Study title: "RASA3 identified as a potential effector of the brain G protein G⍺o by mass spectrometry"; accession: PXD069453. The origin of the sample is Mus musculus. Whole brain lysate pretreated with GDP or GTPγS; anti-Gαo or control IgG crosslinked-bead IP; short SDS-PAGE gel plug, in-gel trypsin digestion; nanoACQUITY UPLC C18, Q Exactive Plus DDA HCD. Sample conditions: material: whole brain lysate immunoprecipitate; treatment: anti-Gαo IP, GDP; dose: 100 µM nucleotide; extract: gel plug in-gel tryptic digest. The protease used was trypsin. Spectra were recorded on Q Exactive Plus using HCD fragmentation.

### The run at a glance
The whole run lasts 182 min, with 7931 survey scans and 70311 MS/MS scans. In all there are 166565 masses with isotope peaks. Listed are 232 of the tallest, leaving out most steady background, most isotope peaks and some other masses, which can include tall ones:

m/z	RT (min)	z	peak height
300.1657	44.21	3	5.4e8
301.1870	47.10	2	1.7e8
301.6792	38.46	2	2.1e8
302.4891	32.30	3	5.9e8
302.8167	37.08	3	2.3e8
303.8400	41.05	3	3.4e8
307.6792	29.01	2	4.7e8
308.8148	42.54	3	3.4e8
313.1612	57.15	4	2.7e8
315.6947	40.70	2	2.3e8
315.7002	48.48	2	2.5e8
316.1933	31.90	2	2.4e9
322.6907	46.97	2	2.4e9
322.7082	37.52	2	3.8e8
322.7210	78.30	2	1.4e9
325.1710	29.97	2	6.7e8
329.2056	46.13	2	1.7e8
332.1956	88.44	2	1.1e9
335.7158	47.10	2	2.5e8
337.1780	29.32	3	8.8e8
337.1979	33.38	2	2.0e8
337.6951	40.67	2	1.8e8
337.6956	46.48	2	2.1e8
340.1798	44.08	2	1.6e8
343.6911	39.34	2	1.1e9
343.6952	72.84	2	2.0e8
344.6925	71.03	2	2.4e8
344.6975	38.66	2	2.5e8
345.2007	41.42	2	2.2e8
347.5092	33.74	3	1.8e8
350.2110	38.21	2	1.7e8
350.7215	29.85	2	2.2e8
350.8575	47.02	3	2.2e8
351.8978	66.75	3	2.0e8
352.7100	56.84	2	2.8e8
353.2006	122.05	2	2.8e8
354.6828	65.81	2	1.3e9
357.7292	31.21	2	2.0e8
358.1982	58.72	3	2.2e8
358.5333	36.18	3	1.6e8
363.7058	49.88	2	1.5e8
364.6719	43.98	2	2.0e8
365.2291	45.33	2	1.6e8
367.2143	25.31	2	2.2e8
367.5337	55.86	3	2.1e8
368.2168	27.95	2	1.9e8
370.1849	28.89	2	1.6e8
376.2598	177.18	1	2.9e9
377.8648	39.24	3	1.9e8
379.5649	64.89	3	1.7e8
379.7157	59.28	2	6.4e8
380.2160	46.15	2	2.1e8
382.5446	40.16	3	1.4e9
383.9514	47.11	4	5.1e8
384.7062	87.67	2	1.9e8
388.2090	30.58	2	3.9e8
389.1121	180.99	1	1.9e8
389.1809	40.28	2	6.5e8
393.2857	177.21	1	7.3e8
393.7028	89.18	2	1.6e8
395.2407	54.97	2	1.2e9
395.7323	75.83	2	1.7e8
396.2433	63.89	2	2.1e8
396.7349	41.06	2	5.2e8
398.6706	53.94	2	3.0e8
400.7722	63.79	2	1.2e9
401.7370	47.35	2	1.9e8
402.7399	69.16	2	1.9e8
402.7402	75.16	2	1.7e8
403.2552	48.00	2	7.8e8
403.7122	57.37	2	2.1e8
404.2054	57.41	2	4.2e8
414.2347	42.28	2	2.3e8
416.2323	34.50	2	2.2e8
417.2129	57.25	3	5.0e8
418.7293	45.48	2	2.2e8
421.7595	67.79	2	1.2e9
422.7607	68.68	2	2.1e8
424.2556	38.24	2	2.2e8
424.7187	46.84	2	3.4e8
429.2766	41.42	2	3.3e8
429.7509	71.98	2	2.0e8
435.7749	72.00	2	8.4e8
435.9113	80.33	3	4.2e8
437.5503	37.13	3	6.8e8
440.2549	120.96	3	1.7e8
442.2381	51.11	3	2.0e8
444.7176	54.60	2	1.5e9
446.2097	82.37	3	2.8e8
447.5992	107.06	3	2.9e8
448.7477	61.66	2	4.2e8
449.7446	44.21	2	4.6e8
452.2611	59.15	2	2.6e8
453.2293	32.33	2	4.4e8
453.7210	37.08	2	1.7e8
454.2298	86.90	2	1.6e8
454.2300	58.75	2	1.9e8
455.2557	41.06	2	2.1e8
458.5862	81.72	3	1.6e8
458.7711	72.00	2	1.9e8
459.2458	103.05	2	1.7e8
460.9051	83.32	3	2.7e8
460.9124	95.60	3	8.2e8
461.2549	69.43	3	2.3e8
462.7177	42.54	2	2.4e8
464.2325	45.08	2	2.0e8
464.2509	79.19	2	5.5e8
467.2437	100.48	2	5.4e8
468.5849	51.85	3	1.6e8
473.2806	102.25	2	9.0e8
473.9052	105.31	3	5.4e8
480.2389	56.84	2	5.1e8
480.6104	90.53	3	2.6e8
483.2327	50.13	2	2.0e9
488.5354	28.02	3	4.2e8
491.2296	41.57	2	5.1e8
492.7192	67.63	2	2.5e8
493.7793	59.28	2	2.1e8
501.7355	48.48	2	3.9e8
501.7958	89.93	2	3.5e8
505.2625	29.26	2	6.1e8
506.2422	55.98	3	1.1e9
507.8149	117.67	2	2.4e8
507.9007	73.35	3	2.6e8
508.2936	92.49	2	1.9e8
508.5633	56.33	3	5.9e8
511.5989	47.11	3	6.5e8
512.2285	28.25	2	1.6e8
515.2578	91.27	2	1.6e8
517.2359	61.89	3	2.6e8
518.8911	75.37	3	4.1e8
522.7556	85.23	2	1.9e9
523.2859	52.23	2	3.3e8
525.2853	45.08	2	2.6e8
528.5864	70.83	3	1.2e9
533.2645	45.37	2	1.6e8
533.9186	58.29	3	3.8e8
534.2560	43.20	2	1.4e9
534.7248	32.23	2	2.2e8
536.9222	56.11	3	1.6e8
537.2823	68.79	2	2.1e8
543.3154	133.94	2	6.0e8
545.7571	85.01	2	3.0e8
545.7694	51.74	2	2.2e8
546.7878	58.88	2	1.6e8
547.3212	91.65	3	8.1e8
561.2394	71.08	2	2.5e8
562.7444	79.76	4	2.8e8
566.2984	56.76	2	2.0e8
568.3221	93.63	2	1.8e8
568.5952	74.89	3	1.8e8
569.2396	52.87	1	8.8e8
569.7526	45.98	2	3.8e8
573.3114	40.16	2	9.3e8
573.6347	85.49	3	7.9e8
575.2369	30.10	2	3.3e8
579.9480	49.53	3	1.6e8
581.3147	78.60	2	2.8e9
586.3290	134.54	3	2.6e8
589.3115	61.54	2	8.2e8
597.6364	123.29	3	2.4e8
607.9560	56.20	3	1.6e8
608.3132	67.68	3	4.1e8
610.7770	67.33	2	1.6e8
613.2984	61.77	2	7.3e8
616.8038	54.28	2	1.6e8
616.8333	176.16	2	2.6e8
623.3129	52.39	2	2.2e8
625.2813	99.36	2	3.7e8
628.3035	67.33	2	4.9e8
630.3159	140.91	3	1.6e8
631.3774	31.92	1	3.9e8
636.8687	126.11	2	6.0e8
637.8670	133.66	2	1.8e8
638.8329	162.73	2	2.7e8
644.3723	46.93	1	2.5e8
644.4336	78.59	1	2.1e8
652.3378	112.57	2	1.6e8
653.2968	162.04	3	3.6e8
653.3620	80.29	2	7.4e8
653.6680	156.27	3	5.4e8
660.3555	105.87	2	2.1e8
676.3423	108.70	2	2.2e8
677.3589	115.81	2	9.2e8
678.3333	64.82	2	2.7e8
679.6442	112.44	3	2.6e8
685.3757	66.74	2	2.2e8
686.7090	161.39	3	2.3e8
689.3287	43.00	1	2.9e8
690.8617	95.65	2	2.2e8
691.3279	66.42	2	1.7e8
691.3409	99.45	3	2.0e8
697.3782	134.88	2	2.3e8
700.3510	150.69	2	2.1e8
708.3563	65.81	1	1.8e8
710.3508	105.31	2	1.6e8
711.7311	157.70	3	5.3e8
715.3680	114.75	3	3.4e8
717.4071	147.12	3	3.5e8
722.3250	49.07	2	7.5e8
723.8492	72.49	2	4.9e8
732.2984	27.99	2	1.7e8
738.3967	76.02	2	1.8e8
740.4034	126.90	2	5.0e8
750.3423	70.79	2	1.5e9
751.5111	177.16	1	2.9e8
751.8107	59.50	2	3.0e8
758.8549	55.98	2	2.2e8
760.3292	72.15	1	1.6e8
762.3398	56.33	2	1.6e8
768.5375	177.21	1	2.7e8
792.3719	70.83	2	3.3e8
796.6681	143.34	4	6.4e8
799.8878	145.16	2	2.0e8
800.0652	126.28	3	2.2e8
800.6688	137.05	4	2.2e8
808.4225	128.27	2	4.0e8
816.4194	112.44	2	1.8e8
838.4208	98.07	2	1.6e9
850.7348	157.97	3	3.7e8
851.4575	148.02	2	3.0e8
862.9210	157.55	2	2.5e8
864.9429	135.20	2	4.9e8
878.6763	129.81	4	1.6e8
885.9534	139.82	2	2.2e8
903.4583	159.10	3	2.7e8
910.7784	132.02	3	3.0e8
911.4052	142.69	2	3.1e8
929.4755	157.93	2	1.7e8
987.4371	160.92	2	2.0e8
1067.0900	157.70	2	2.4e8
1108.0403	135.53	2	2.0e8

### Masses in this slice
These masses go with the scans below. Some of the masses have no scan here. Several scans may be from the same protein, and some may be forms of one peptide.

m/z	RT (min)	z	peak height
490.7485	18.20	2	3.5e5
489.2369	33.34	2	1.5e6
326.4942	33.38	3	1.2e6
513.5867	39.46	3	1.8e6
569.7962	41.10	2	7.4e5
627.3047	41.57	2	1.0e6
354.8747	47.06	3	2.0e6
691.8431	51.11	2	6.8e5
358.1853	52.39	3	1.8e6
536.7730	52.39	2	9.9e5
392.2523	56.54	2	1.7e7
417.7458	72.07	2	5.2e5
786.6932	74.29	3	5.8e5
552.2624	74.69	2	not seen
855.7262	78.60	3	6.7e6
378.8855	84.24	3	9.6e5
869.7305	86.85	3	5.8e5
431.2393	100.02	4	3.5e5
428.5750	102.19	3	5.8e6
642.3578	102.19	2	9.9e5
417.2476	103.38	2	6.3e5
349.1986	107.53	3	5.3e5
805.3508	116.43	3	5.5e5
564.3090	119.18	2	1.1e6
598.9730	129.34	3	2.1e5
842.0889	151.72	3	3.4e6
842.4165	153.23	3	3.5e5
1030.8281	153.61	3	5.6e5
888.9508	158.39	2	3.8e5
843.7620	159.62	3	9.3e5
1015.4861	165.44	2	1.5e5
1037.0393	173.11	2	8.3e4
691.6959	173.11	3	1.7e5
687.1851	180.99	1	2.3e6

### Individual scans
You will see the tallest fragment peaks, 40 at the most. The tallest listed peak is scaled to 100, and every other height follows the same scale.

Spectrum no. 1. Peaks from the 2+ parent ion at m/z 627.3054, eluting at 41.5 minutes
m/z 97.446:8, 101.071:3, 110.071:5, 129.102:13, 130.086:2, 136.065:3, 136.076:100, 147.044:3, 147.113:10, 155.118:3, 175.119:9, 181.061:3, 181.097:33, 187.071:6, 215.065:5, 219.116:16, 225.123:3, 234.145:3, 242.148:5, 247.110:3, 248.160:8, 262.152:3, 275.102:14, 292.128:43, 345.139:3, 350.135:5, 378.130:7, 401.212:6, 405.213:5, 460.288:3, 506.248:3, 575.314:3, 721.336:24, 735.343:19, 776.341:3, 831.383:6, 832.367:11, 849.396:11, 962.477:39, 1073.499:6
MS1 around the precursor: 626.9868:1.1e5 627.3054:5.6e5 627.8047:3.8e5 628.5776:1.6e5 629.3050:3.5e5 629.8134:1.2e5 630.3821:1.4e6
Call: YQLQSQEETK
Certainty: 0.99
Next best: none
From: Neuron navigator 1 (Nav1, Q8CH77)
Peak identities: imm. Q at 101.071, y_1-18 at 129.102, y_1-17 at 130.086, imm. Y at 136.076, y_1 at 147.113, int QL at 242.148, y_2 at 248.160, b_2-17 at 275.102, b_2 at 292.128, int SQE at 345.139, b_3 at 405.213, y_4 at 506.248, y_6 at 721.336, y_7-18 at 831.383, y_7-17 at 832.367, y_7 at 849.396, y_8 at 962.477

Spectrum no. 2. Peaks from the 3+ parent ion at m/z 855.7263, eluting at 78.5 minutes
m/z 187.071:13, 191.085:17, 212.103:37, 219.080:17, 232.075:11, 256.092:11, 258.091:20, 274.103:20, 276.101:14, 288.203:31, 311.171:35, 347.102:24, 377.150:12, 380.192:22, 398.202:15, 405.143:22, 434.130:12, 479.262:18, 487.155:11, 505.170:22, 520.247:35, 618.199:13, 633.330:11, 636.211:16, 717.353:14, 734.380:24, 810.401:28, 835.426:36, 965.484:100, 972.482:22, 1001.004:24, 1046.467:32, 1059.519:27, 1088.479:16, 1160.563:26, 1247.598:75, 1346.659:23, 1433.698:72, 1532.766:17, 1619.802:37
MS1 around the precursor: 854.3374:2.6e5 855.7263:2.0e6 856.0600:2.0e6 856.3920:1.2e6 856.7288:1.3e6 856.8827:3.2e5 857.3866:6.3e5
Call: MSGEC(cam)APNVSVSVSTSHTTISGGGSR
Certainty: 0.99
Next best: none
From: Keratin, type II cytoskeletal 1 (KRT1, P04264, Homo sapiens) (or a close relative), a common contaminant
Peak identities: int GE at 187.071, a_2 at 191.085, int PN at 212.103, b_2 at 219.080, int C(cam)A at 232.075, int SGE-18 at 256.092, b_3-18 at 258.091, int SGE at 274.103, b_3 at 276.101, int PNV at 311.171, int GEC(cam) at 347.102, a_4 at 377.150, int PNVS at 398.202, b_4 at 405.143, int SGEC(cam) at 434.130, y_6 at 520.247, b_6-18 at 618.199, y_7 at 633.330, b_6 at 636.211, y_15(2+) at 717.353, y_8 at 734.380, y_17(2+) at 810.401, y_9 at 835.426, y_20(2+) at 965.484, y_10 at 972.482, y_21(2+) at 1001.004, y_11 at 1059.519, y_12 at 1160.563, y_13 at 1247.598, y_14 at 1346.659, y_15 at 1433.698, y_16 at 1532.766, y_17 at 1619.802

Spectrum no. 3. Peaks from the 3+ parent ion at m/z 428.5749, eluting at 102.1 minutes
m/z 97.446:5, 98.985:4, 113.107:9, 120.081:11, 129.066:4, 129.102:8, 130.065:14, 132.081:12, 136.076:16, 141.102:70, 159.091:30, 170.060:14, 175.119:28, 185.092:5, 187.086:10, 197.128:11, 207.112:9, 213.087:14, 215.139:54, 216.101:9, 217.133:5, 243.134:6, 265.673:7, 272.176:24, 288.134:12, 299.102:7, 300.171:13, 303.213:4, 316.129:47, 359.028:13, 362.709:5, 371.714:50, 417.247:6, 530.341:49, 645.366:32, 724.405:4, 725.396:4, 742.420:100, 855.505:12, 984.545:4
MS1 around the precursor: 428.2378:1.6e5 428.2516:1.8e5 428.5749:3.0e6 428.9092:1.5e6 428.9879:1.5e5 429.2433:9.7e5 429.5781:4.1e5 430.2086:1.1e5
Call: IWEIPDGGLKR
Certainty: 0.98
Next best: none
From: Coronin-2B (Coro2b, Q8BH44)
Peak identities: imm. W at 159.091, y_1 at 175.119, int PD-28 at 185.092, int PD at 213.087, int EI-28 at 215.139, int EI at 243.134, y_5(2+) at 265.673, a_2 at 272.176, int WE-28 at 288.134, b_2 at 300.171, y_2 at 303.213, int WE at 316.129, y_7-18(2+) at 362.709, y_7(2+) at 371.714, y_5 at 530.341, y_6 at 645.366, y_7-18 at 724.405, y_7-17 at 725.396, y_7 at 742.420, y_8 at 855.505, y_9 at 984.545

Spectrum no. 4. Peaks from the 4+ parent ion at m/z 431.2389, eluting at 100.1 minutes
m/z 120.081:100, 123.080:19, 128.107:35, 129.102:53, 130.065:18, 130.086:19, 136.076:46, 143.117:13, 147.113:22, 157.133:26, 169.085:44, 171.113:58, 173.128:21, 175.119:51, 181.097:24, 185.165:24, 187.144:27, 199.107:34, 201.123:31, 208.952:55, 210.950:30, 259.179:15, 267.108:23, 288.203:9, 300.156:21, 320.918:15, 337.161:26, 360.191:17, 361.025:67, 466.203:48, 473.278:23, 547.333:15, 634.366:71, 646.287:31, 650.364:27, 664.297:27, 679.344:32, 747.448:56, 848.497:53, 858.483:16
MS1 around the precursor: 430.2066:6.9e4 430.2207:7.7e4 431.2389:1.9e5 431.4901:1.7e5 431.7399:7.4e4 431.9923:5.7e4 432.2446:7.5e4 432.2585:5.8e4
Call: AQHEPTLPTLSFRPK
Certainty: 0.99
Next best: none
From: Tripartite motif-containing protein 46 (Trim46, Q7TNM2)
Peak identities: imm. F at 120.081, y_1-18 at 129.102, y_1-17 at 130.086, y_1 at 147.113, b_3(2+) at 169.085, b_3 at 337.161, b_4 at 466.203, y_8(2+) at 473.278, y_4 at 547.333, y_5 at 634.366, b_6-18 at 646.287, b_6 at 664.297, y_6 at 747.448, y_7 at 848.497

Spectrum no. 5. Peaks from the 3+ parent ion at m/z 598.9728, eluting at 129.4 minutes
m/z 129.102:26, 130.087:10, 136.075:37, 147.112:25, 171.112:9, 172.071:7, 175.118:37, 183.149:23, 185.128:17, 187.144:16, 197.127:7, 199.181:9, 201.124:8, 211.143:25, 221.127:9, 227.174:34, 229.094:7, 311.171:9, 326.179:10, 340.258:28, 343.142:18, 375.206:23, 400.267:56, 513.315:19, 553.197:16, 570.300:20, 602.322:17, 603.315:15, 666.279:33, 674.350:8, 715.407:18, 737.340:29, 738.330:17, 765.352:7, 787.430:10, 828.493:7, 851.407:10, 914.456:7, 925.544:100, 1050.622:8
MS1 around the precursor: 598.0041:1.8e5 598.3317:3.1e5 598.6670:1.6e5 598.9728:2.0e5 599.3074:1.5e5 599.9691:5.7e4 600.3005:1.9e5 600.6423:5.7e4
Call: HNADDIVATALAVEPMK
Certainty: 0.98
Next best: none
From: Disco-interacting protein 2 homolog A (Dip2a, Q8BWT5)
Peak identities: y_1-18 at 129.102, y_1-17 at 130.087, y_1 at 147.112, y_3 at 375.206, b_5 at 553.197, y_5 at 603.315, b_6 at 666.279, y_6 at 674.350, b_7 at 765.352, y_7 at 787.430

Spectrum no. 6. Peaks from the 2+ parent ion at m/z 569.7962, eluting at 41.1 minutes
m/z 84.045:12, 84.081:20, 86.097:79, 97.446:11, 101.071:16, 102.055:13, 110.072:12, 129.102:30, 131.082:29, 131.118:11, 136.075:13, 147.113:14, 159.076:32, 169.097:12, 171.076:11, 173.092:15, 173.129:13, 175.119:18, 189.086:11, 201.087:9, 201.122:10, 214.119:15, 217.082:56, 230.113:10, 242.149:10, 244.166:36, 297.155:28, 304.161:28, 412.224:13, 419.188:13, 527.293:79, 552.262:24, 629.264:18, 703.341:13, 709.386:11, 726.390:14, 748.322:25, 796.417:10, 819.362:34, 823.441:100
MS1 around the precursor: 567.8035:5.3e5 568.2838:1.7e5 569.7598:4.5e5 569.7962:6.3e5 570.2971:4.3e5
Call: TDVPAQPGPTR
Certainty: 0.99
Next best: none
From: Tripartite motif-containing protein 46 (Trim46, Q7TNM2)
Peak identities: imm. Q-17 at 84.045, imm. Q at 101.071, y_1 at 175.119, a_2 at 189.086, b_2 at 217.082, int PAQ at 297.155, y_8(2+) at 412.224, y_5 at 527.293, y_7 at 726.390, y_8 at 823.441

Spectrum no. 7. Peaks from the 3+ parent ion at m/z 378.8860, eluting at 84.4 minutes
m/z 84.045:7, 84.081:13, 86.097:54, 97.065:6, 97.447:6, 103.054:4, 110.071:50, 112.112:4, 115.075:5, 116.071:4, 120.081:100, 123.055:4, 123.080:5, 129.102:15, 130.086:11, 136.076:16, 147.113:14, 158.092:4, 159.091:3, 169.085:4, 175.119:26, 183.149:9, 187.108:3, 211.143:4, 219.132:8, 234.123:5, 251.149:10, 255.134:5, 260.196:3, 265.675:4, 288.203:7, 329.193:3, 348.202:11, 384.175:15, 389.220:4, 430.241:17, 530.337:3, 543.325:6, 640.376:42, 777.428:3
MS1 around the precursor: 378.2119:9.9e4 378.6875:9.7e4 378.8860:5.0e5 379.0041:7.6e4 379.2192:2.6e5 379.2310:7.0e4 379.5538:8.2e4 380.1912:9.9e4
Call: FPLHPLTGPR
Certainty: 0.99
Next best: none
From: Ankyrin repeat and sterile alpha motif domain containing 1B (Anks1b, S4R2H2)
Peak identities: imm. L/I at 86.097, imm. H at 110.071, imm. F at 120.081, y_1-17 at 158.092, y_1 at 175.119, int PL-28 at 183.149, int PL at 211.143, int LH at 251.149, y_3 at 329.193, int PLH at 348.202, y_7(2+) at 389.220, y_4 at 430.241, y_5 at 543.325, y_6 at 640.376, y_7 at 777.428

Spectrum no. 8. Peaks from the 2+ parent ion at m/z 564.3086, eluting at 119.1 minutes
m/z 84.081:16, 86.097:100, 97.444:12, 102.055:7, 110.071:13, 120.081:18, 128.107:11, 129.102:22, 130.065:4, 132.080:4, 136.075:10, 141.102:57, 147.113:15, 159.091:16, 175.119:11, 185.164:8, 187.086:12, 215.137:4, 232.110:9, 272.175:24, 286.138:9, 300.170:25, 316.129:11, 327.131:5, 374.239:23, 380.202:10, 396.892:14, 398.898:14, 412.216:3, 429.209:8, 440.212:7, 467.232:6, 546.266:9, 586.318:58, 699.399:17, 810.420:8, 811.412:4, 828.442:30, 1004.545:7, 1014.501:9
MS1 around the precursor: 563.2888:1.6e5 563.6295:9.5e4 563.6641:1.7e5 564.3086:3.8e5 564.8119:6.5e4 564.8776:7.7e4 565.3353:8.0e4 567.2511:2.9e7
Compared with scan 3, this peptide measures about 156.10 Da lighter. The peaks in common include that scan's b_2. Shifted by that mass: that scan's y_2 to 147.113 (y_1 here), y_5 to 374.239 (y_4 here), y_7 to 586.318 (y_6 here), y_8 to 699.399 (y_7 here), y_9 to 828.442 (y_8 here).
Call: IWEIPDGGLK
Certainty: 0.99
Next best: none
From: Coronin-2B (Coro2b, Q8BH44)
Peak identities: imm. K-17 at 84.081, imm. L/I at 86.097, imm. E at 102.055, y_1-18 at 129.102, y_1 at 147.113, imm. W at 159.091, a_2 at 272.175, b_2 at 300.170, int WE at 316.129, int PDGG at 327.131, y_4 at 374.239, b_3 at 429.209, int PDGGL at 440.212, y_6 at 586.318, y_7 at 699.399, y_8 at 828.442

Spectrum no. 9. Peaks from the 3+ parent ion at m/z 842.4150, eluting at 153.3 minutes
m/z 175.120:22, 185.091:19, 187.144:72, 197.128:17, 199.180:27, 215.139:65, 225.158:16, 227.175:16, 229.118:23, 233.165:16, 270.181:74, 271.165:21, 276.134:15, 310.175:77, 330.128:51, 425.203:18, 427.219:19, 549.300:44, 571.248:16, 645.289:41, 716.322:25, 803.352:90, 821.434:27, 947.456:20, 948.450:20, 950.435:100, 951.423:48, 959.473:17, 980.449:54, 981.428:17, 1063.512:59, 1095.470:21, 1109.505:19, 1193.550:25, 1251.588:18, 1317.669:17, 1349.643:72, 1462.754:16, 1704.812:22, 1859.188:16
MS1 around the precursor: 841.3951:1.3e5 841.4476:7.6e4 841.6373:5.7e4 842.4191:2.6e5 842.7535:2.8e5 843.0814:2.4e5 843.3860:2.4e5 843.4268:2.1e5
Call: VGLVEWHPTTN(deam)NILFSAGYDYK
Certainty: 0.45
Next best: VGLVEWHPTTNN(deam)ILFSAGYDYK (prob. 0.45)
Same sequence; the site is what is uncertain.
From: Coronin-2B (Coro2b, Q8BH44)
Peak identities (top candidate): int IL-28 at 199.180, int IL at 227.175, int VE at 229.118, b_3 at 270.181, y_2 at 310.175, y_3 at 425.203, y_4-17 at 571.248, y_5 at 645.289, y_6 at 716.322, y_7 at 803.352, b_7 at 821.434, y_8 at 950.435, y_9 at 1063.512, b_12 at 1349.643, b_13 at 1462.754, y_15 at 1704.812

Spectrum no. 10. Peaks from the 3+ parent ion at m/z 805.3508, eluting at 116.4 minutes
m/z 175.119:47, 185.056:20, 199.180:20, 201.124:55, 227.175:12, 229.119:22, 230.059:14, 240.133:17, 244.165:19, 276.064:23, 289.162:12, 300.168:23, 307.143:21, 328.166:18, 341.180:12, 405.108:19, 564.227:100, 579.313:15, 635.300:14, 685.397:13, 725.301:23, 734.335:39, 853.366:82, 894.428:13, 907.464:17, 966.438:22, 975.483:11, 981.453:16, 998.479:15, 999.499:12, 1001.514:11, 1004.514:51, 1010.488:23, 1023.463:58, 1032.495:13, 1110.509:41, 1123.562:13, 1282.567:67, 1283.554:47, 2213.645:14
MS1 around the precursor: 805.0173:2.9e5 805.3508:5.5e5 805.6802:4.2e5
Call: C(cam)DENSTFNNHALYLGLPC(cam)C(cam)K with an M+1 precursor
Certainty: 0.85
Next best: another sequence or form (prob. 0.15)
From: Dedicator of cytokinesis protein 3 (Dock3, Q8CIQ7)
Peak identities: b_2 at 276.064, y_2 at 307.143, b_3 at 405.108, y_4 at 564.227, y_6 at 734.335, y_8 at 1010.488, y_9 at 1123.562

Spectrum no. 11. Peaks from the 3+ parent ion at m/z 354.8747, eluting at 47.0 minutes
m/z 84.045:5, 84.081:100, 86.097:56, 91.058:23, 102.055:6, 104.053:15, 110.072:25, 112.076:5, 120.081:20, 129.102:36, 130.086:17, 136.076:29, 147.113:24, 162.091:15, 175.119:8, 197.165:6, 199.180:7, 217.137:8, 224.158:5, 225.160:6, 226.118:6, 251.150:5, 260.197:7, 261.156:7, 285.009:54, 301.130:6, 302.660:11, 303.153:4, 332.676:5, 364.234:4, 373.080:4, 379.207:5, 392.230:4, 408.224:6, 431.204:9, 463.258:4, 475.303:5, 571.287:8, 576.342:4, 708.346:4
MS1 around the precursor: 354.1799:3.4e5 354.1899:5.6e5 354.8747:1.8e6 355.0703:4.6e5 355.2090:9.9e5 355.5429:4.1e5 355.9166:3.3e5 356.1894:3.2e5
Call: KIIHYFNK
Certainty: 0.99
Next best: none
From: Dedicator of cytokinesis protein 3 (Dock3, Q8CIQ7)
Peak identities: imm. K-17 at 84.081, imm. L/I at 86.097, imm. H at 110.072, imm. F at 120.081, y_1-18 at 129.102, y_1-17 at 130.086, imm. Y at 136.076, y_1 at 147.113, b_2-17 at 225.160, y_2 at 261.156, int IIH at 364.234, y_3 at 408.224, b_4-17 at 475.303, y_4 at 571.287, y_5 at 708.346

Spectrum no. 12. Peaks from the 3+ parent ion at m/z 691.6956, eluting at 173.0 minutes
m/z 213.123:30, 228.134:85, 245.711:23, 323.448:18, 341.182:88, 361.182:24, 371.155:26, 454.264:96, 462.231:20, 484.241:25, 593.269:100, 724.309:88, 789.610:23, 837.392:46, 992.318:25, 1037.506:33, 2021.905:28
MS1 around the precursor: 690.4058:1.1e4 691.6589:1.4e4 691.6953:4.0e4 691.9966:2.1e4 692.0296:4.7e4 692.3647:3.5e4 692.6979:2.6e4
Call: (ac)-AVQLVPDSALSLLMMTEGR
Certainty: 0.99
Next best: none
From: FERM domain containing 4A (Frmd4a, H3BIZ7)
Peak identities: b_2 at 213.123, int VQ at 228.134, b_3 at 341.182, y_3 at 361.182, int PDSA at 371.155, b_4 at 454.264, y_4 at 462.231, int PDSAL at 484.241, y_5 at 593.269, y_6 at 724.309, y_7 at 837.392, y_9 at 1037.506

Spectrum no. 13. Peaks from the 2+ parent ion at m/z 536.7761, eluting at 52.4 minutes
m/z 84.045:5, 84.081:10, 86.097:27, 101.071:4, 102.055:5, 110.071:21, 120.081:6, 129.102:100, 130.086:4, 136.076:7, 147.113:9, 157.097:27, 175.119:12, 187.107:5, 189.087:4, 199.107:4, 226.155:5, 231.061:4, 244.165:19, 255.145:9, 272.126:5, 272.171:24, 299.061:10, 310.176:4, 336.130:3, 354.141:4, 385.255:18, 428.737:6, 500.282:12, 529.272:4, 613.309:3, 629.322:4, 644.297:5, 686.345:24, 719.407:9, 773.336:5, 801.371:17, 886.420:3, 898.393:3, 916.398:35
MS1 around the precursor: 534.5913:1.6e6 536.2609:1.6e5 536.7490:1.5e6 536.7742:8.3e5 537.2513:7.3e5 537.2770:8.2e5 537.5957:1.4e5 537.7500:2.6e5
Call: SEHSLFQPK
Certainty: 0.99
Next best: none
From: Neuron navigator 1 (Nav1, Q8CH77)
Peak identities: imm. E-18 at 84.045, imm. K-17 at 84.081, imm. L/I at 86.097, imm. Q at 101.071, imm. E at 102.055, imm. H at 110.071, imm. F at 120.081, y_1-18 at 129.102, y_1-17 at 130.086, y_1 at 147.113, a_2 at 189.087, y_2-18 at 226.155, y_2 at 244.165, b_3-18 at 336.130, b_3 at 354.141, y_7(2+) at 428.737, y_6 at 719.407
Likely co-fragmented peptide: GVDDGEDIPR (2+, m/z 536.75): b_2 at 157.097, y_1 at 175.119, b_3 at 272.126, y_2 at 272.171, y_3 at 385.255, y_4 at 500.282, y_5 at 629.322, y_6 at 686.345, y_7 at 801.371, y_8 at 916.398

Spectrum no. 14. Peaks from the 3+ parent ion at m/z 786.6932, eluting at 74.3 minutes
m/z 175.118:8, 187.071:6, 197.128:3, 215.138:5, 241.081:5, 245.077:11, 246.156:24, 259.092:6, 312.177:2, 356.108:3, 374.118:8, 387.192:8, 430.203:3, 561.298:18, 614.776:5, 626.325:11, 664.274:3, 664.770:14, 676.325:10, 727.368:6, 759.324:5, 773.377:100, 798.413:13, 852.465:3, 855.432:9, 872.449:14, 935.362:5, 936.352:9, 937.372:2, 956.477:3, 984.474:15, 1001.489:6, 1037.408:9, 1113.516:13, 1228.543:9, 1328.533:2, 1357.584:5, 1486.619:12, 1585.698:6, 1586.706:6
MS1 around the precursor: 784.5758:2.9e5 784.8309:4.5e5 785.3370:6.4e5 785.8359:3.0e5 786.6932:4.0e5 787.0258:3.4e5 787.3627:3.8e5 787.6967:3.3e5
Call: SGERPVTAGEEDEEVPDSIDAR
Certainty: 0.99
Next best: none
From: Cytosolic iron-sulfur assembly component 2B (Ciao2b, Q9D187)
Peak identities: y_1 at 175.118, int GE at 187.071, int PV at 197.128, int EE-18 at 241.081, int ED at 245.077, y_2 at 246.156, int EE at 259.092, int EED-18 at 356.108, int EED at 374.118, y_7(2+) at 387.192, b_4 at 430.203, y_5 at 561.298, b_12(2+) at 614.776, b_6 at 626.325, y_6 at 676.325, b_7 at 727.368, y_7 at 773.377, b_8 at 798.413, b_9 at 855.432, y_8 at 872.449, a_10 at 956.477, b_10 at 984.474, y_9 at 1001.489, b_11 at 1113.516, b_12 at 1228.543, b_13 at 1357.584, b_14 at 1486.619, b_15 at 1585.698, b_15 iso1 at 1586.706

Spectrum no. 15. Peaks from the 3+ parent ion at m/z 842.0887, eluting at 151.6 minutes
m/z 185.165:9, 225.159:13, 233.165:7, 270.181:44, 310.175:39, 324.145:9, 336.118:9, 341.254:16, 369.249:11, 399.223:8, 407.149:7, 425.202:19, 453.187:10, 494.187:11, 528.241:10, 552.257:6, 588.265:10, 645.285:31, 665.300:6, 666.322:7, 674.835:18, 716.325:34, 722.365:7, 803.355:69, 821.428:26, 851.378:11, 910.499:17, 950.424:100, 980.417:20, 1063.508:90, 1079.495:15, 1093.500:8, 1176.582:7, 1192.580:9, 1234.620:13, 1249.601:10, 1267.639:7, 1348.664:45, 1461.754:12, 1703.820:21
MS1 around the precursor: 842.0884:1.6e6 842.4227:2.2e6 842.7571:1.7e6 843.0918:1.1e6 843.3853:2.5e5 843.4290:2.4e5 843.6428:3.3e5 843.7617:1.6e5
Call: VGLVEWHPTTNNILFSAGYDYK
Certainty: 0.99
Next best: none
From: Coronin-2B (Coro2b, Q8BH44)
Peak identities: b_3 at 270.181, y_2 at 310.175, int WH at 324.145, int GYD at 336.118, a_4 at 341.254, b_4 at 369.249, int GLVE at 399.223, y_3 at 425.202, int EWH at 453.187, int PTTNN at 528.241, int VEWH at 552.257, y_4 at 588.265, y_5 at 645.285, b_12-17(2+) at 666.322, b_12(2+) at 674.835, y_6 at 716.325, b_13-18(2+) at 722.365, y_7 at 803.355, b_7 at 821.428, y_8 at 950.424, y_9 at 1063.508, y_10 at 1176.582, b_11 at 1234.620, b_12 at 1348.664, b_13 at 1461.754, y_15 at 1703.820

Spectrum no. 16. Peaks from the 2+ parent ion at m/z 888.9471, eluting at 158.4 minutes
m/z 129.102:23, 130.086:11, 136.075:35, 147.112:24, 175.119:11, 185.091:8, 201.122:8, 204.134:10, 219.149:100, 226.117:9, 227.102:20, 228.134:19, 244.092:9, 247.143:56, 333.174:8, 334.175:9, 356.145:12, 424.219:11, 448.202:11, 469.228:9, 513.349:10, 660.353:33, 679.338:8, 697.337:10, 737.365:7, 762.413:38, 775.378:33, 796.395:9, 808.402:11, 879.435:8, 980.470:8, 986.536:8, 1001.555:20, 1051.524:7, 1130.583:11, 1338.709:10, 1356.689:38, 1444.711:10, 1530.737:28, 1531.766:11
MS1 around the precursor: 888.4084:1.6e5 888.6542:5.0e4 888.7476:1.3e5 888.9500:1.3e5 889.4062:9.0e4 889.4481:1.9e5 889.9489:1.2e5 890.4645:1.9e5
Call: FVSSPEEILDVIDEGK
Certainty: 0.99
Next best: none
From: Kinesin heavy chain isoform 5A (Kif5a, P33175)
Peak identities: y_1-18 at 129.102, y_1-17 at 130.086, y_1 at 147.112, int SP at 185.091, y_2 at 204.134, a_2 at 219.149, int PE at 227.102, b_2 at 247.143, y_3 at 333.174, b_3 at 334.175, int PEE at 356.145, y_4 at 448.202, int PEEI at 469.228, y_6 at 660.353, int PEEILD at 697.337, y_7 at 775.378, y_9 at 1001.555, y_10 at 1130.583, y_12 at 1356.689, b_13 at 1444.711, y_14 at 1530.737

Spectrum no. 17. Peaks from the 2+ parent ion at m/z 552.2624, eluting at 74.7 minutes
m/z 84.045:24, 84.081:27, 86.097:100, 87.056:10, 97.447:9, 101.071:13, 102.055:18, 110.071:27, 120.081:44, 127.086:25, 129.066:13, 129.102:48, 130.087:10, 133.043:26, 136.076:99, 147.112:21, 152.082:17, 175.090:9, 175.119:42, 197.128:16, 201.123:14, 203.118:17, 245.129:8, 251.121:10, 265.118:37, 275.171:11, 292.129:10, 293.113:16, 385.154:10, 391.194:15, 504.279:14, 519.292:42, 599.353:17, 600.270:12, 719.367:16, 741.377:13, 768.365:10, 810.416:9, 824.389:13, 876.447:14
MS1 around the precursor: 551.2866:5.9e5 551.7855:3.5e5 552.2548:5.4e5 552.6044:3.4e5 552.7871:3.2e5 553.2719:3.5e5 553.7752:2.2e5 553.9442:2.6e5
Call: (pyro)-QIC(cam)SQLSER
Certainty: 0.75
Next best: another sequence or form (prob. 0.25)
From: Rab GTPase-activating protein 1 (Rabgap1, A2AWA9), if the peptide is right
Peak identities: a_1 at 84.045, imm. L/I at 86.097, imm. Q at 101.071, imm. E at 102.055, imm. C(cam) at 133.043, y_1 at 175.119, a_2 at 197.128, b_3 at 385.154, y_3 at 391.194, y_4 at 504.279, y_6 at 719.367

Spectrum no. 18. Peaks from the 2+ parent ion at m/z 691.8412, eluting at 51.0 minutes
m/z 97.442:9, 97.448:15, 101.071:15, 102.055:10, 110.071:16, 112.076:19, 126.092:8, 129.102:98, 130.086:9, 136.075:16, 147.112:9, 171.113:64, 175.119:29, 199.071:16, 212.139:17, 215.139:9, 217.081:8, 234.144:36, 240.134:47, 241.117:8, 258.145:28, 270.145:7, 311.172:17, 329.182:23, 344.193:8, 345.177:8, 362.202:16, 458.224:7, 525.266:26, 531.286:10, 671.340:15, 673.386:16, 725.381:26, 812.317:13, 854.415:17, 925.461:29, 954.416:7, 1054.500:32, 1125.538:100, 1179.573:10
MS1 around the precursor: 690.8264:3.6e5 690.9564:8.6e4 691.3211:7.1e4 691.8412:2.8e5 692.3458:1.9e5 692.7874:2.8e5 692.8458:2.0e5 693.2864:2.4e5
Call: (ac)-SKAEAESLYQSK
Certainty: 0.90
Next best: none
From: Keratin, type II cytoskeletal 1 (KRT1, P04264, Homo sapiens) (or a close relative), a common contaminant
Peak identities: imm. Q at 101.071, a_1 at 102.055, y_1-18 at 129.102, y_1-17 at 130.086, imm. Y at 136.075, y_1 at 147.112, int ES-18 at 199.071, int ES at 217.081, y_2 at 234.144, b_2-18 at 240.134, b_2-17 at 241.117, b_2 at 258.145, b_3-18 at 311.172, b_3 at 329.182, y_3-18 at 344.193, y_3-17 at 345.177, y_3 at 362.202, b_4 at 458.224, y_4 at 525.266, y_6 at 725.381, y_7 at 854.415, y_8 at 925.461, y_9 at 1054.500, y_10 at 1125.538

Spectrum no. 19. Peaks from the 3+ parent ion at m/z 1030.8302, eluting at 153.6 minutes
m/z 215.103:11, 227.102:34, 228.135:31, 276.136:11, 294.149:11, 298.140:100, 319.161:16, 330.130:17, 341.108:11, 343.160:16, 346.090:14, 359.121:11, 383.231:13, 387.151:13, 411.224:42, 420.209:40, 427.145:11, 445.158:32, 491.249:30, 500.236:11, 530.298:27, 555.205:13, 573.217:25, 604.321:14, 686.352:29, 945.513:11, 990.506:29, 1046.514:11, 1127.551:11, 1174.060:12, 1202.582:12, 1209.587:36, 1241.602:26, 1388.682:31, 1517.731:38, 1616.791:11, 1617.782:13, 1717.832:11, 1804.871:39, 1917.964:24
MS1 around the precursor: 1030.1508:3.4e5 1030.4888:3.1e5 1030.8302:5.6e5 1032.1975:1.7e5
Call: no peptide assigned

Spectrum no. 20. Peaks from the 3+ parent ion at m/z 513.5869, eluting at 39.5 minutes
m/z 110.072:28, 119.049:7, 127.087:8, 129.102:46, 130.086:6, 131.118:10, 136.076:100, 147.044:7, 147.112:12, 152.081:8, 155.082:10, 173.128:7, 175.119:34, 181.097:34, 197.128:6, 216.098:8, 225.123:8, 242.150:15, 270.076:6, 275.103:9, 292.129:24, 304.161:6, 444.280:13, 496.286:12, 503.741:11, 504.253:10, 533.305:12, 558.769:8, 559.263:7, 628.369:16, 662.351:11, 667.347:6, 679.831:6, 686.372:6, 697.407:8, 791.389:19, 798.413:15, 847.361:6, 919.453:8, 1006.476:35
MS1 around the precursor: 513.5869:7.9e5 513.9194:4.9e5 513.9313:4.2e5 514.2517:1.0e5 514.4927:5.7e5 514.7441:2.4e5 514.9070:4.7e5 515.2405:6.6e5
Against scan 1, the neutral mass is about 285.14 Da heavier. The peaks in common include scan 1's b_2. Shifted by that mass: scan 1's y_2 to 533.305 (y_4 here), y_4 to 791.389 (y_6 here), y_6 to 1006.476 (y_8 here).
Call: YQLQSQEETKER
Certainty: 0.99
Next best: none
From: Neuron navigator 1 (Nav1, Q8CH77)
Peak identities: imm. Y at 136.076, y_1 at 175.119, int QS at 216.098, int QL at 242.150, b_2-17 at 275.103, b_2 at 292.129, y_2 at 304.161, y_8(2+) at 503.741, y_4 at 533.305, y_9-18(2+) at 558.769, y_9-17(2+) at 559.263, y_5 at 662.351, y_11-17(2+) at 679.831, y_6 at 791.389, y_7 at 919.453, y_8 at 1006.476

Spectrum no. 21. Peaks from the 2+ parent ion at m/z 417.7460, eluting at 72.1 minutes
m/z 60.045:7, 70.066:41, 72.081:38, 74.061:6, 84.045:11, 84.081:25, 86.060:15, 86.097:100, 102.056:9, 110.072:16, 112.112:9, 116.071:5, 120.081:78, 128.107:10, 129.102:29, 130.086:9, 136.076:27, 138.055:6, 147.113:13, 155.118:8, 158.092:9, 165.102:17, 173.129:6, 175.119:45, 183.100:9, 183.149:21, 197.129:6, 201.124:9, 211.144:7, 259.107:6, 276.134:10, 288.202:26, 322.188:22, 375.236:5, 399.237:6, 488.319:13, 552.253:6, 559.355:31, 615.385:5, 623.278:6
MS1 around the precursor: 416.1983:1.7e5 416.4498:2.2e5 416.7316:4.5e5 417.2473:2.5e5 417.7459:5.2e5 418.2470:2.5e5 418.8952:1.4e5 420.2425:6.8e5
Call: FQALISR
Certainty: 0.60
Next best: KM(ox)AITVR (prob. 0.35)
The fragments do not clearly separate these candidates.
From: Cryptochrome-2 (Cry2, Q9R194), if the peptide is right
Peak identities (top candidate): imm. S at 60.045, imm. Q-17 at 84.045, imm. L/I at 86.097, imm. F at 120.081, y_1-17 at 158.092, int IS-28 at 173.129, y_1 at 175.119, int IS at 201.124, b_2-17 at 259.107, b_2 at 276.134, y_3 at 375.236, y_4 at 488.319, y_5 at 559.355

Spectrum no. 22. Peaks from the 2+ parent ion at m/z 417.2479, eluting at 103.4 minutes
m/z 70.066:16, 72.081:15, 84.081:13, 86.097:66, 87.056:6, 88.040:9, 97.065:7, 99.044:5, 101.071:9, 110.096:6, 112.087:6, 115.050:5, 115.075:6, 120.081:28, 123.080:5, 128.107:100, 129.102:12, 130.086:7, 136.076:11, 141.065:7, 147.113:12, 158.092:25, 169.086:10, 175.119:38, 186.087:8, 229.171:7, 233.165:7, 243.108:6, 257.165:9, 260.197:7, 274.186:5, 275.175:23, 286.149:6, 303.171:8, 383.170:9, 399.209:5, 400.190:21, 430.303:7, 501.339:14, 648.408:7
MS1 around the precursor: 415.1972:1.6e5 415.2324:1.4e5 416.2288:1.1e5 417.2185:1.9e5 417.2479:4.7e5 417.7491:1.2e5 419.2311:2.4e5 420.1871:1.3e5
Call: NAFAGLLK
Certainty: 0.99
Next best: none
From: Leucine-rich repeat transmembrane neuronal protein 4 (Lrrtm4, Q80XG9)
Peak identities: imm. K-17 at 84.081, imm. L/I at 86.097, a_1 at 87.056, imm. F at 120.081, y_1-18 at 129.102, y_1-17 at 130.086, y_1 at 147.113, a_2 at 158.092, b_2 at 186.087, y_2 at 260.197, y_4 at 430.303, y_5 at 501.339, y_6 at 648.408

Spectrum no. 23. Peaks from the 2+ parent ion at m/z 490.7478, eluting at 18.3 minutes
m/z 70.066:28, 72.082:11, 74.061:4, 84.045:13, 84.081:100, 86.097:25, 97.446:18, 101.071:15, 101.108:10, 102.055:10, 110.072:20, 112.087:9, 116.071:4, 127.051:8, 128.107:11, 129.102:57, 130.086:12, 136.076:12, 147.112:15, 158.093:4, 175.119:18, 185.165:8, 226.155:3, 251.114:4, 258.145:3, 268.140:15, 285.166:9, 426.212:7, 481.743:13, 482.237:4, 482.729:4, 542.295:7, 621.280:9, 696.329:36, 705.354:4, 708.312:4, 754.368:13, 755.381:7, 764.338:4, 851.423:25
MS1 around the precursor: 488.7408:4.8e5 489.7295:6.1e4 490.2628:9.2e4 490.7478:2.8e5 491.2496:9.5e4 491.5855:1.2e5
Call: no confident match

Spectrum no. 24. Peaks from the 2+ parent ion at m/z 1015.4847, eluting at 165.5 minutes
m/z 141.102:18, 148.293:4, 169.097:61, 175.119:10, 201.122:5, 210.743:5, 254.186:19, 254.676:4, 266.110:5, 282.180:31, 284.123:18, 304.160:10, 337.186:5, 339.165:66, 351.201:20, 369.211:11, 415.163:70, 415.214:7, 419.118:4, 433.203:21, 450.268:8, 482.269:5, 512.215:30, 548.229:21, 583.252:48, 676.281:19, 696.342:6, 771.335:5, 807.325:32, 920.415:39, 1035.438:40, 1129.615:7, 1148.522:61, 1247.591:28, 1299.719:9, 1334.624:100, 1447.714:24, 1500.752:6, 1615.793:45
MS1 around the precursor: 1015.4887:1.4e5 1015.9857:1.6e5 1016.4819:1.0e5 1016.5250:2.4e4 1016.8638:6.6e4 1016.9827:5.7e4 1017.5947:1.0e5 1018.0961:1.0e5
Call: (pyro)-QTAMPAISVLDLMQDEER
Certainty: 0.99
Next best: none
From: Afadin (Afdn, E9PYX7)
Peak identities: int PA-28 at 141.102, int PA at 169.097, y_1 at 175.119, int IS at 201.122, b_3-18 at 266.110, int PAI at 282.180, b_3 at 284.123, y_2 at 304.160, int PAIS at 369.211, b_4 at 415.163, y_3 at 433.203, b_5 at 512.215, y_4 at 548.229, b_6 at 583.252, y_5 at 676.281, b_7 at 696.342, y_6 at 807.325, y_7 at 920.415, y_8 at 1035.438, y_9 at 1148.522, y_10 at 1247.591, y_11 at 1334.624, y_12 at 1447.714, y_14 at 1615.793

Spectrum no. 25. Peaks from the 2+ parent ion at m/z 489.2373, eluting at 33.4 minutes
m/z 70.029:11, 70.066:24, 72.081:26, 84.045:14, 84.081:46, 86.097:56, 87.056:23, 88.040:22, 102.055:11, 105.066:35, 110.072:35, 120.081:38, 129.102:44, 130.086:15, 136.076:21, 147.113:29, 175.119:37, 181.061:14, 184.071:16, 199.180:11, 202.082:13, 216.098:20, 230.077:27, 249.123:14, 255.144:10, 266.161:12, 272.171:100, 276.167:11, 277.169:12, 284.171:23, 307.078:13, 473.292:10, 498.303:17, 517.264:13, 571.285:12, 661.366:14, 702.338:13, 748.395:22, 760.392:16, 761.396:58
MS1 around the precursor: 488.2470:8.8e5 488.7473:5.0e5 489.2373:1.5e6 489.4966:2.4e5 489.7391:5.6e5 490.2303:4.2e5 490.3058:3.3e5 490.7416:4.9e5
Call: NDSYTLHK
Certainty: 0.99
Next best: none
From: 26S proteasome regulatory subunit 8 (Psmc5, P62196)
Peak identities: imm. K-17 at 84.081, imm. L/I at 86.097, a_1 at 87.056, imm. D at 88.040, imm. H at 110.072, y_1-18 at 129.102, y_1-17 at 130.086, imm. Y at 136.076, y_1 at 147.113, a_2 at 202.082, b_2 at 230.077, y_2-18 at 266.161, y_2 at 284.171, y_4 at 498.303, y_5 at 661.366, y_6 at 748.395

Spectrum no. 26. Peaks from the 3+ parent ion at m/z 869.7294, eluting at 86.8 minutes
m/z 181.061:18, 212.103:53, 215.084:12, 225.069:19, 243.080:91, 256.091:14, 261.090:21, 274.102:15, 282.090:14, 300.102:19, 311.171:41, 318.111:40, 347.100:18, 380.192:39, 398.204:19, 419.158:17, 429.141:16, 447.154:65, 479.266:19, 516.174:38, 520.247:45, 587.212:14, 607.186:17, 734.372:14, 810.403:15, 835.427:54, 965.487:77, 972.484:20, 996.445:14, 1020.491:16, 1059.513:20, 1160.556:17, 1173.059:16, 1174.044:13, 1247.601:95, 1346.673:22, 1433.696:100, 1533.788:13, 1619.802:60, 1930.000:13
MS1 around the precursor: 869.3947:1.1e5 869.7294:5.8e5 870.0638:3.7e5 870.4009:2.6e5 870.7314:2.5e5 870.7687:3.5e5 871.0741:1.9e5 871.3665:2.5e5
Relative to scan 2, the neutral mass is about 42.01 Da heavier. The peaks in common include scan 2's y_11, y_12, y_13, y_14, y_15, y_17, y_17(2+) and y_20(2+). Moved by the same mass: scan 2's b_2 to 261.090, b_3 to 318.111, b_4 to 447.154.
Call: (+26)-M(ox)SGEC(cam)APNVSVSVSTSHTTISGGGSR
Certainty: 0.90
Next best: none
From: Keratin, type II cytoskeletal 1 (KRT1, P04264, Homo sapiens) (or a close relative), a common contaminant
Peak identities: int PN at 212.103, b_2-18 at 243.080, int SGE-18 at 256.091, b_2 at 261.090, int SGE at 274.102, b_3-18 at 300.102, int PNV at 311.171, b_3 at 318.111, int GEC(cam) at 347.100, int PNVS at 398.204, a_4 at 419.158, b_4-18 at 429.141, b_4 at 447.154, y_6 at 520.247, b_5 at 607.186, y_8 at 734.372, y_17(2+) at 810.403, y_9 at 835.427, y_20(2+) at 965.487, y_10 at 972.484, y_11 at 1059.513, y_12 at 1160.556, y_24(2+) at 1174.044, y_13 at 1247.601, y_14 at 1346.673, y_15 at 1433.696, y_17 at 1619.802

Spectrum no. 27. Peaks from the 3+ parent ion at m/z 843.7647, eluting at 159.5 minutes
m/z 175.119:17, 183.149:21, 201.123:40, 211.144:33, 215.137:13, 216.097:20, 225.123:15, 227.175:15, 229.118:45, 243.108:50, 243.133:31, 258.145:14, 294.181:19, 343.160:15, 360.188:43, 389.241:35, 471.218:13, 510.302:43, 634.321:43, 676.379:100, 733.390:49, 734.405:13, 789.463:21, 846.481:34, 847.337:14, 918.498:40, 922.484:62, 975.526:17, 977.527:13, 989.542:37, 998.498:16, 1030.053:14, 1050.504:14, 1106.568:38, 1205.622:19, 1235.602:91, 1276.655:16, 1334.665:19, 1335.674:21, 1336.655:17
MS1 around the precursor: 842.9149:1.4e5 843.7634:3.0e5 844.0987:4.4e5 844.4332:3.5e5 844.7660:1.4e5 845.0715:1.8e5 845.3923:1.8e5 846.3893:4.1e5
Call: IDNQSQPLGNKVEMEIVNMLEK
Certainty: 0.99
Next best: none
From: Tropomodulin-1 (Tmod1, P49813)
Peak identities: int PL-28 at 183.149, a_2 at 201.123, int PL at 211.144, int EI-28 at 215.137, int QS at 216.097, int EI-18 at 225.123, b_2 at 229.118, int NQ at 243.108, int EI at 243.133, y_2-18 at 258.145, b_3 at 343.160, y_3 at 389.241, b_4 at 471.218, int PLGNK at 510.302, y_5 at 634.321, y_6 at 733.390, y_7 at 846.481, y_16(2+) at 922.484, y_8 at 975.526, y_9 at 1106.568, y_10 at 1235.602, b_12-18 at 1276.655, y_11 at 1334.665, y_11 iso1 at 1335.674

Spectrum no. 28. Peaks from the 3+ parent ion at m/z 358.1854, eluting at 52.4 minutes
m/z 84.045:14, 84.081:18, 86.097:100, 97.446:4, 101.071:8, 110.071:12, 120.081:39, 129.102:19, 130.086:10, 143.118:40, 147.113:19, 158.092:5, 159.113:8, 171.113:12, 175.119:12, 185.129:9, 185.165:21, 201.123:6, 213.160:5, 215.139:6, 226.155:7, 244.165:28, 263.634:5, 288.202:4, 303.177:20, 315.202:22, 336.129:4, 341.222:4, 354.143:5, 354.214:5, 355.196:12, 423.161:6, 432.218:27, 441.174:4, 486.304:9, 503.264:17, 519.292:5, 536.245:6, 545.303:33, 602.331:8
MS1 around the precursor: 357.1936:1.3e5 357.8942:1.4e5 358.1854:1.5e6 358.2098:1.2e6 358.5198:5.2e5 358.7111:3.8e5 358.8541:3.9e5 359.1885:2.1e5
Same neutral mass as scan 13, in a different charge state and at about the same time. Recurring here: scan 13's b_3, y_1 and y_2.
Call: SEHSLFQPK
Certainty: 0.99
Next best: none
From: Neuron navigator 1 (Nav1, Q8CH77)
Peak identities: imm. E-18 at 84.045, imm. K-17 at 84.081, imm. L/I at 86.097, imm. Q at 101.071, imm. H at 110.071, imm. F at 120.081, y_1-18 at 129.102, y_1-17 at 130.086, y_1 at 147.113, int SL at 201.123, y_2-18 at 226.155, y_2 at 244.165, b_3-18 at 336.129, b_3 at 354.143, y_3-18 at 354.214, y_3-17 at 355.196, b_4-18 at 423.161, b_4 at 441.174, y_4 at 519.292, b_5-18 at 536.245

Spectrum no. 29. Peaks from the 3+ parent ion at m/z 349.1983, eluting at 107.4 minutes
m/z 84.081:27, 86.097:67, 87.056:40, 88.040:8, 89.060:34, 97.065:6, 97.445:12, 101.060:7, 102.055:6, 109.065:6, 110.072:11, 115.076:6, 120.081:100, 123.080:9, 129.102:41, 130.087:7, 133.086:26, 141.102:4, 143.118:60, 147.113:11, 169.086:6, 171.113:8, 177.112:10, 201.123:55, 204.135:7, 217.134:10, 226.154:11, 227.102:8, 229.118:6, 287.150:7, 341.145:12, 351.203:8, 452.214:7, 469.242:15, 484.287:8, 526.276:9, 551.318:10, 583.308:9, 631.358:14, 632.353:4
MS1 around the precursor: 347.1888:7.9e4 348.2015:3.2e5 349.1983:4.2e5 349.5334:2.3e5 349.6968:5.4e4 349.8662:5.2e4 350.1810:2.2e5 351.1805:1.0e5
Call: GLFPFTHVK
Certainty: 0.98
Next best: none
From: Crk-like protein (Crkl, P47941)
Peak identities: imm. K-17 at 84.081, imm. L/I at 86.097, imm. H at 110.072, imm. F at 120.081, y_1-18 at 129.102, y_1-17 at 130.087, a_2 at 143.118, y_1 at 147.113, b_2 at 171.113, y_4 at 484.287, y_5 at 631.358

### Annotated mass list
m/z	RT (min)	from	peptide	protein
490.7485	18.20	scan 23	not assigned	-
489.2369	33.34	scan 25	NDSYTLHK	Psmc5
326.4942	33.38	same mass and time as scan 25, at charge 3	NDSYTLHK	Psmc5
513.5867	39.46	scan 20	YQLQSQEETKER	Nav1
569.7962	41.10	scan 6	TDVPAQPGPTR	Trim46
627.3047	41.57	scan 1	YQLQSQEETK	Nav1
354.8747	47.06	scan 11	KIIHYFNK	Dock3
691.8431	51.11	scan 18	(ac)-SKAEAESLYQSK	KRT1 of Homo sapiens (or a close relative), a contaminant
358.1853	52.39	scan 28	SEHSLFQPK	Nav1
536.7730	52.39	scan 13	SEHSLFQPK	Nav1
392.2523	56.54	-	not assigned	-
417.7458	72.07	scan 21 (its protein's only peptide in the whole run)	FQALISR (uncertain)	Cry2, if the peptide is right (rests on one peptide)
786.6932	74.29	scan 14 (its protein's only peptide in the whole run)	SGERPVTAGEEDEEVPDSIDAR	Ciao2b (rests on one peptide)
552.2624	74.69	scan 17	(pyro)-QIC(cam)SQLSER (uncertain)	Rabgap1, if the peptide is right
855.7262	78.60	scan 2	MSGEC(cam)APNVSVSVSTSHTTISGGGSR	KRT1 of Homo sapiens (or a close relative), a contaminant
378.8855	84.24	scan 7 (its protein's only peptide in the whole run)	FPLHPLTGPR	Anks1b (rests on one peptide)
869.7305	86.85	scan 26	(+26)-M(ox)SGEC(cam)APNVSVSVSTSHTTISGGGSR	KRT1 of Homo sapiens (or a close relative), a contaminant
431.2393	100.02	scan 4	AQHEPTLPTLSFRPK	Trim46
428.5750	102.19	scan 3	IWEIPDGGLKR	Coro2b
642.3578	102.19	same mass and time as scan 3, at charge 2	IWEIPDGGLKR	Coro2b
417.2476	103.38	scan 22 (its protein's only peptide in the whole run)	NAFAGLLK	Lrrtm4 (rests on one peptide)
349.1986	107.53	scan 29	GLFPFTHVK	Crkl
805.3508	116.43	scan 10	C(cam)DENSTFNNHALYLGLPC(cam)C(cam)K with an M+1 precursor	Dock3
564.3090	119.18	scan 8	IWEIPDGGLK	Coro2b
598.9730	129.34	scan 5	HNADDIVATALAVEPMK	Dip2a
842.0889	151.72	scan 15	VGLVEWHPTTNNILFSAGYDYK	Coro2b
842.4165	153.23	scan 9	VGLVEWHPTTN(deam)NILFSAGYDYK (site uncertain)	Coro2b
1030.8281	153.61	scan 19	not assigned	-
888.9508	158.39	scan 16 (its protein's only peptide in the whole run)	FVSSPEEILDVIDEGK	Kif5a (rests on one peptide)
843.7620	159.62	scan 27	IDNQSQPLGNKVEMEIVNMLEK	Tmod1
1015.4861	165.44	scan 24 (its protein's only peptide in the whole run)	(pyro)-QTAMPAISVLDLMQDEER	Afdn (rests on one peptide)
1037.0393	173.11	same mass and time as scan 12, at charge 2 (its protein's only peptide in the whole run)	(ac)-AVQLVPDSALSLLMMTEGR	Frmd4a (rests on one peptide)
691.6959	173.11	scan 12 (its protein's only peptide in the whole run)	(ac)-AVQLVPDSALSLLMMTEGR	Frmd4a (rests on one peptide)
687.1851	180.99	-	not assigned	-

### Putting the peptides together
- Scans 1, 13, 20 and 28: 3 peptides of Neuron navigator 1 (Nav1, Q8CH77). These scans cover residues 145-153 and 948-959 of its 1875 residues.
- Scans 2, 18 and 26: 2 peptides of Keratin, type II cytoskeletal 1 (KRT1, P04264, Homo sapiens), a common contaminant. These scans cover residues 365-376 and 493-518 of its 644 residues.
- Scans 3, 8, 9 and 15: 3 peptides of Coronin-2B (Coro2b, Q8BH44). These scans cover residues 114-124 and 140-161 of its 480 residues.
- Scans 4 and 6: 2 peptides of Tripartite motif-containing protein 46 (Trim46, Q7TNM2). These scans cover residues 209-223 and 469-479 of its 759 residues.
- Scans 10 and 11: 2 peptides of Dedicator of cytokinesis protein 3 (Dock3, Q8CIQ7). These scans cover residues 550-569 and 1293-1300 of its 2027 residues.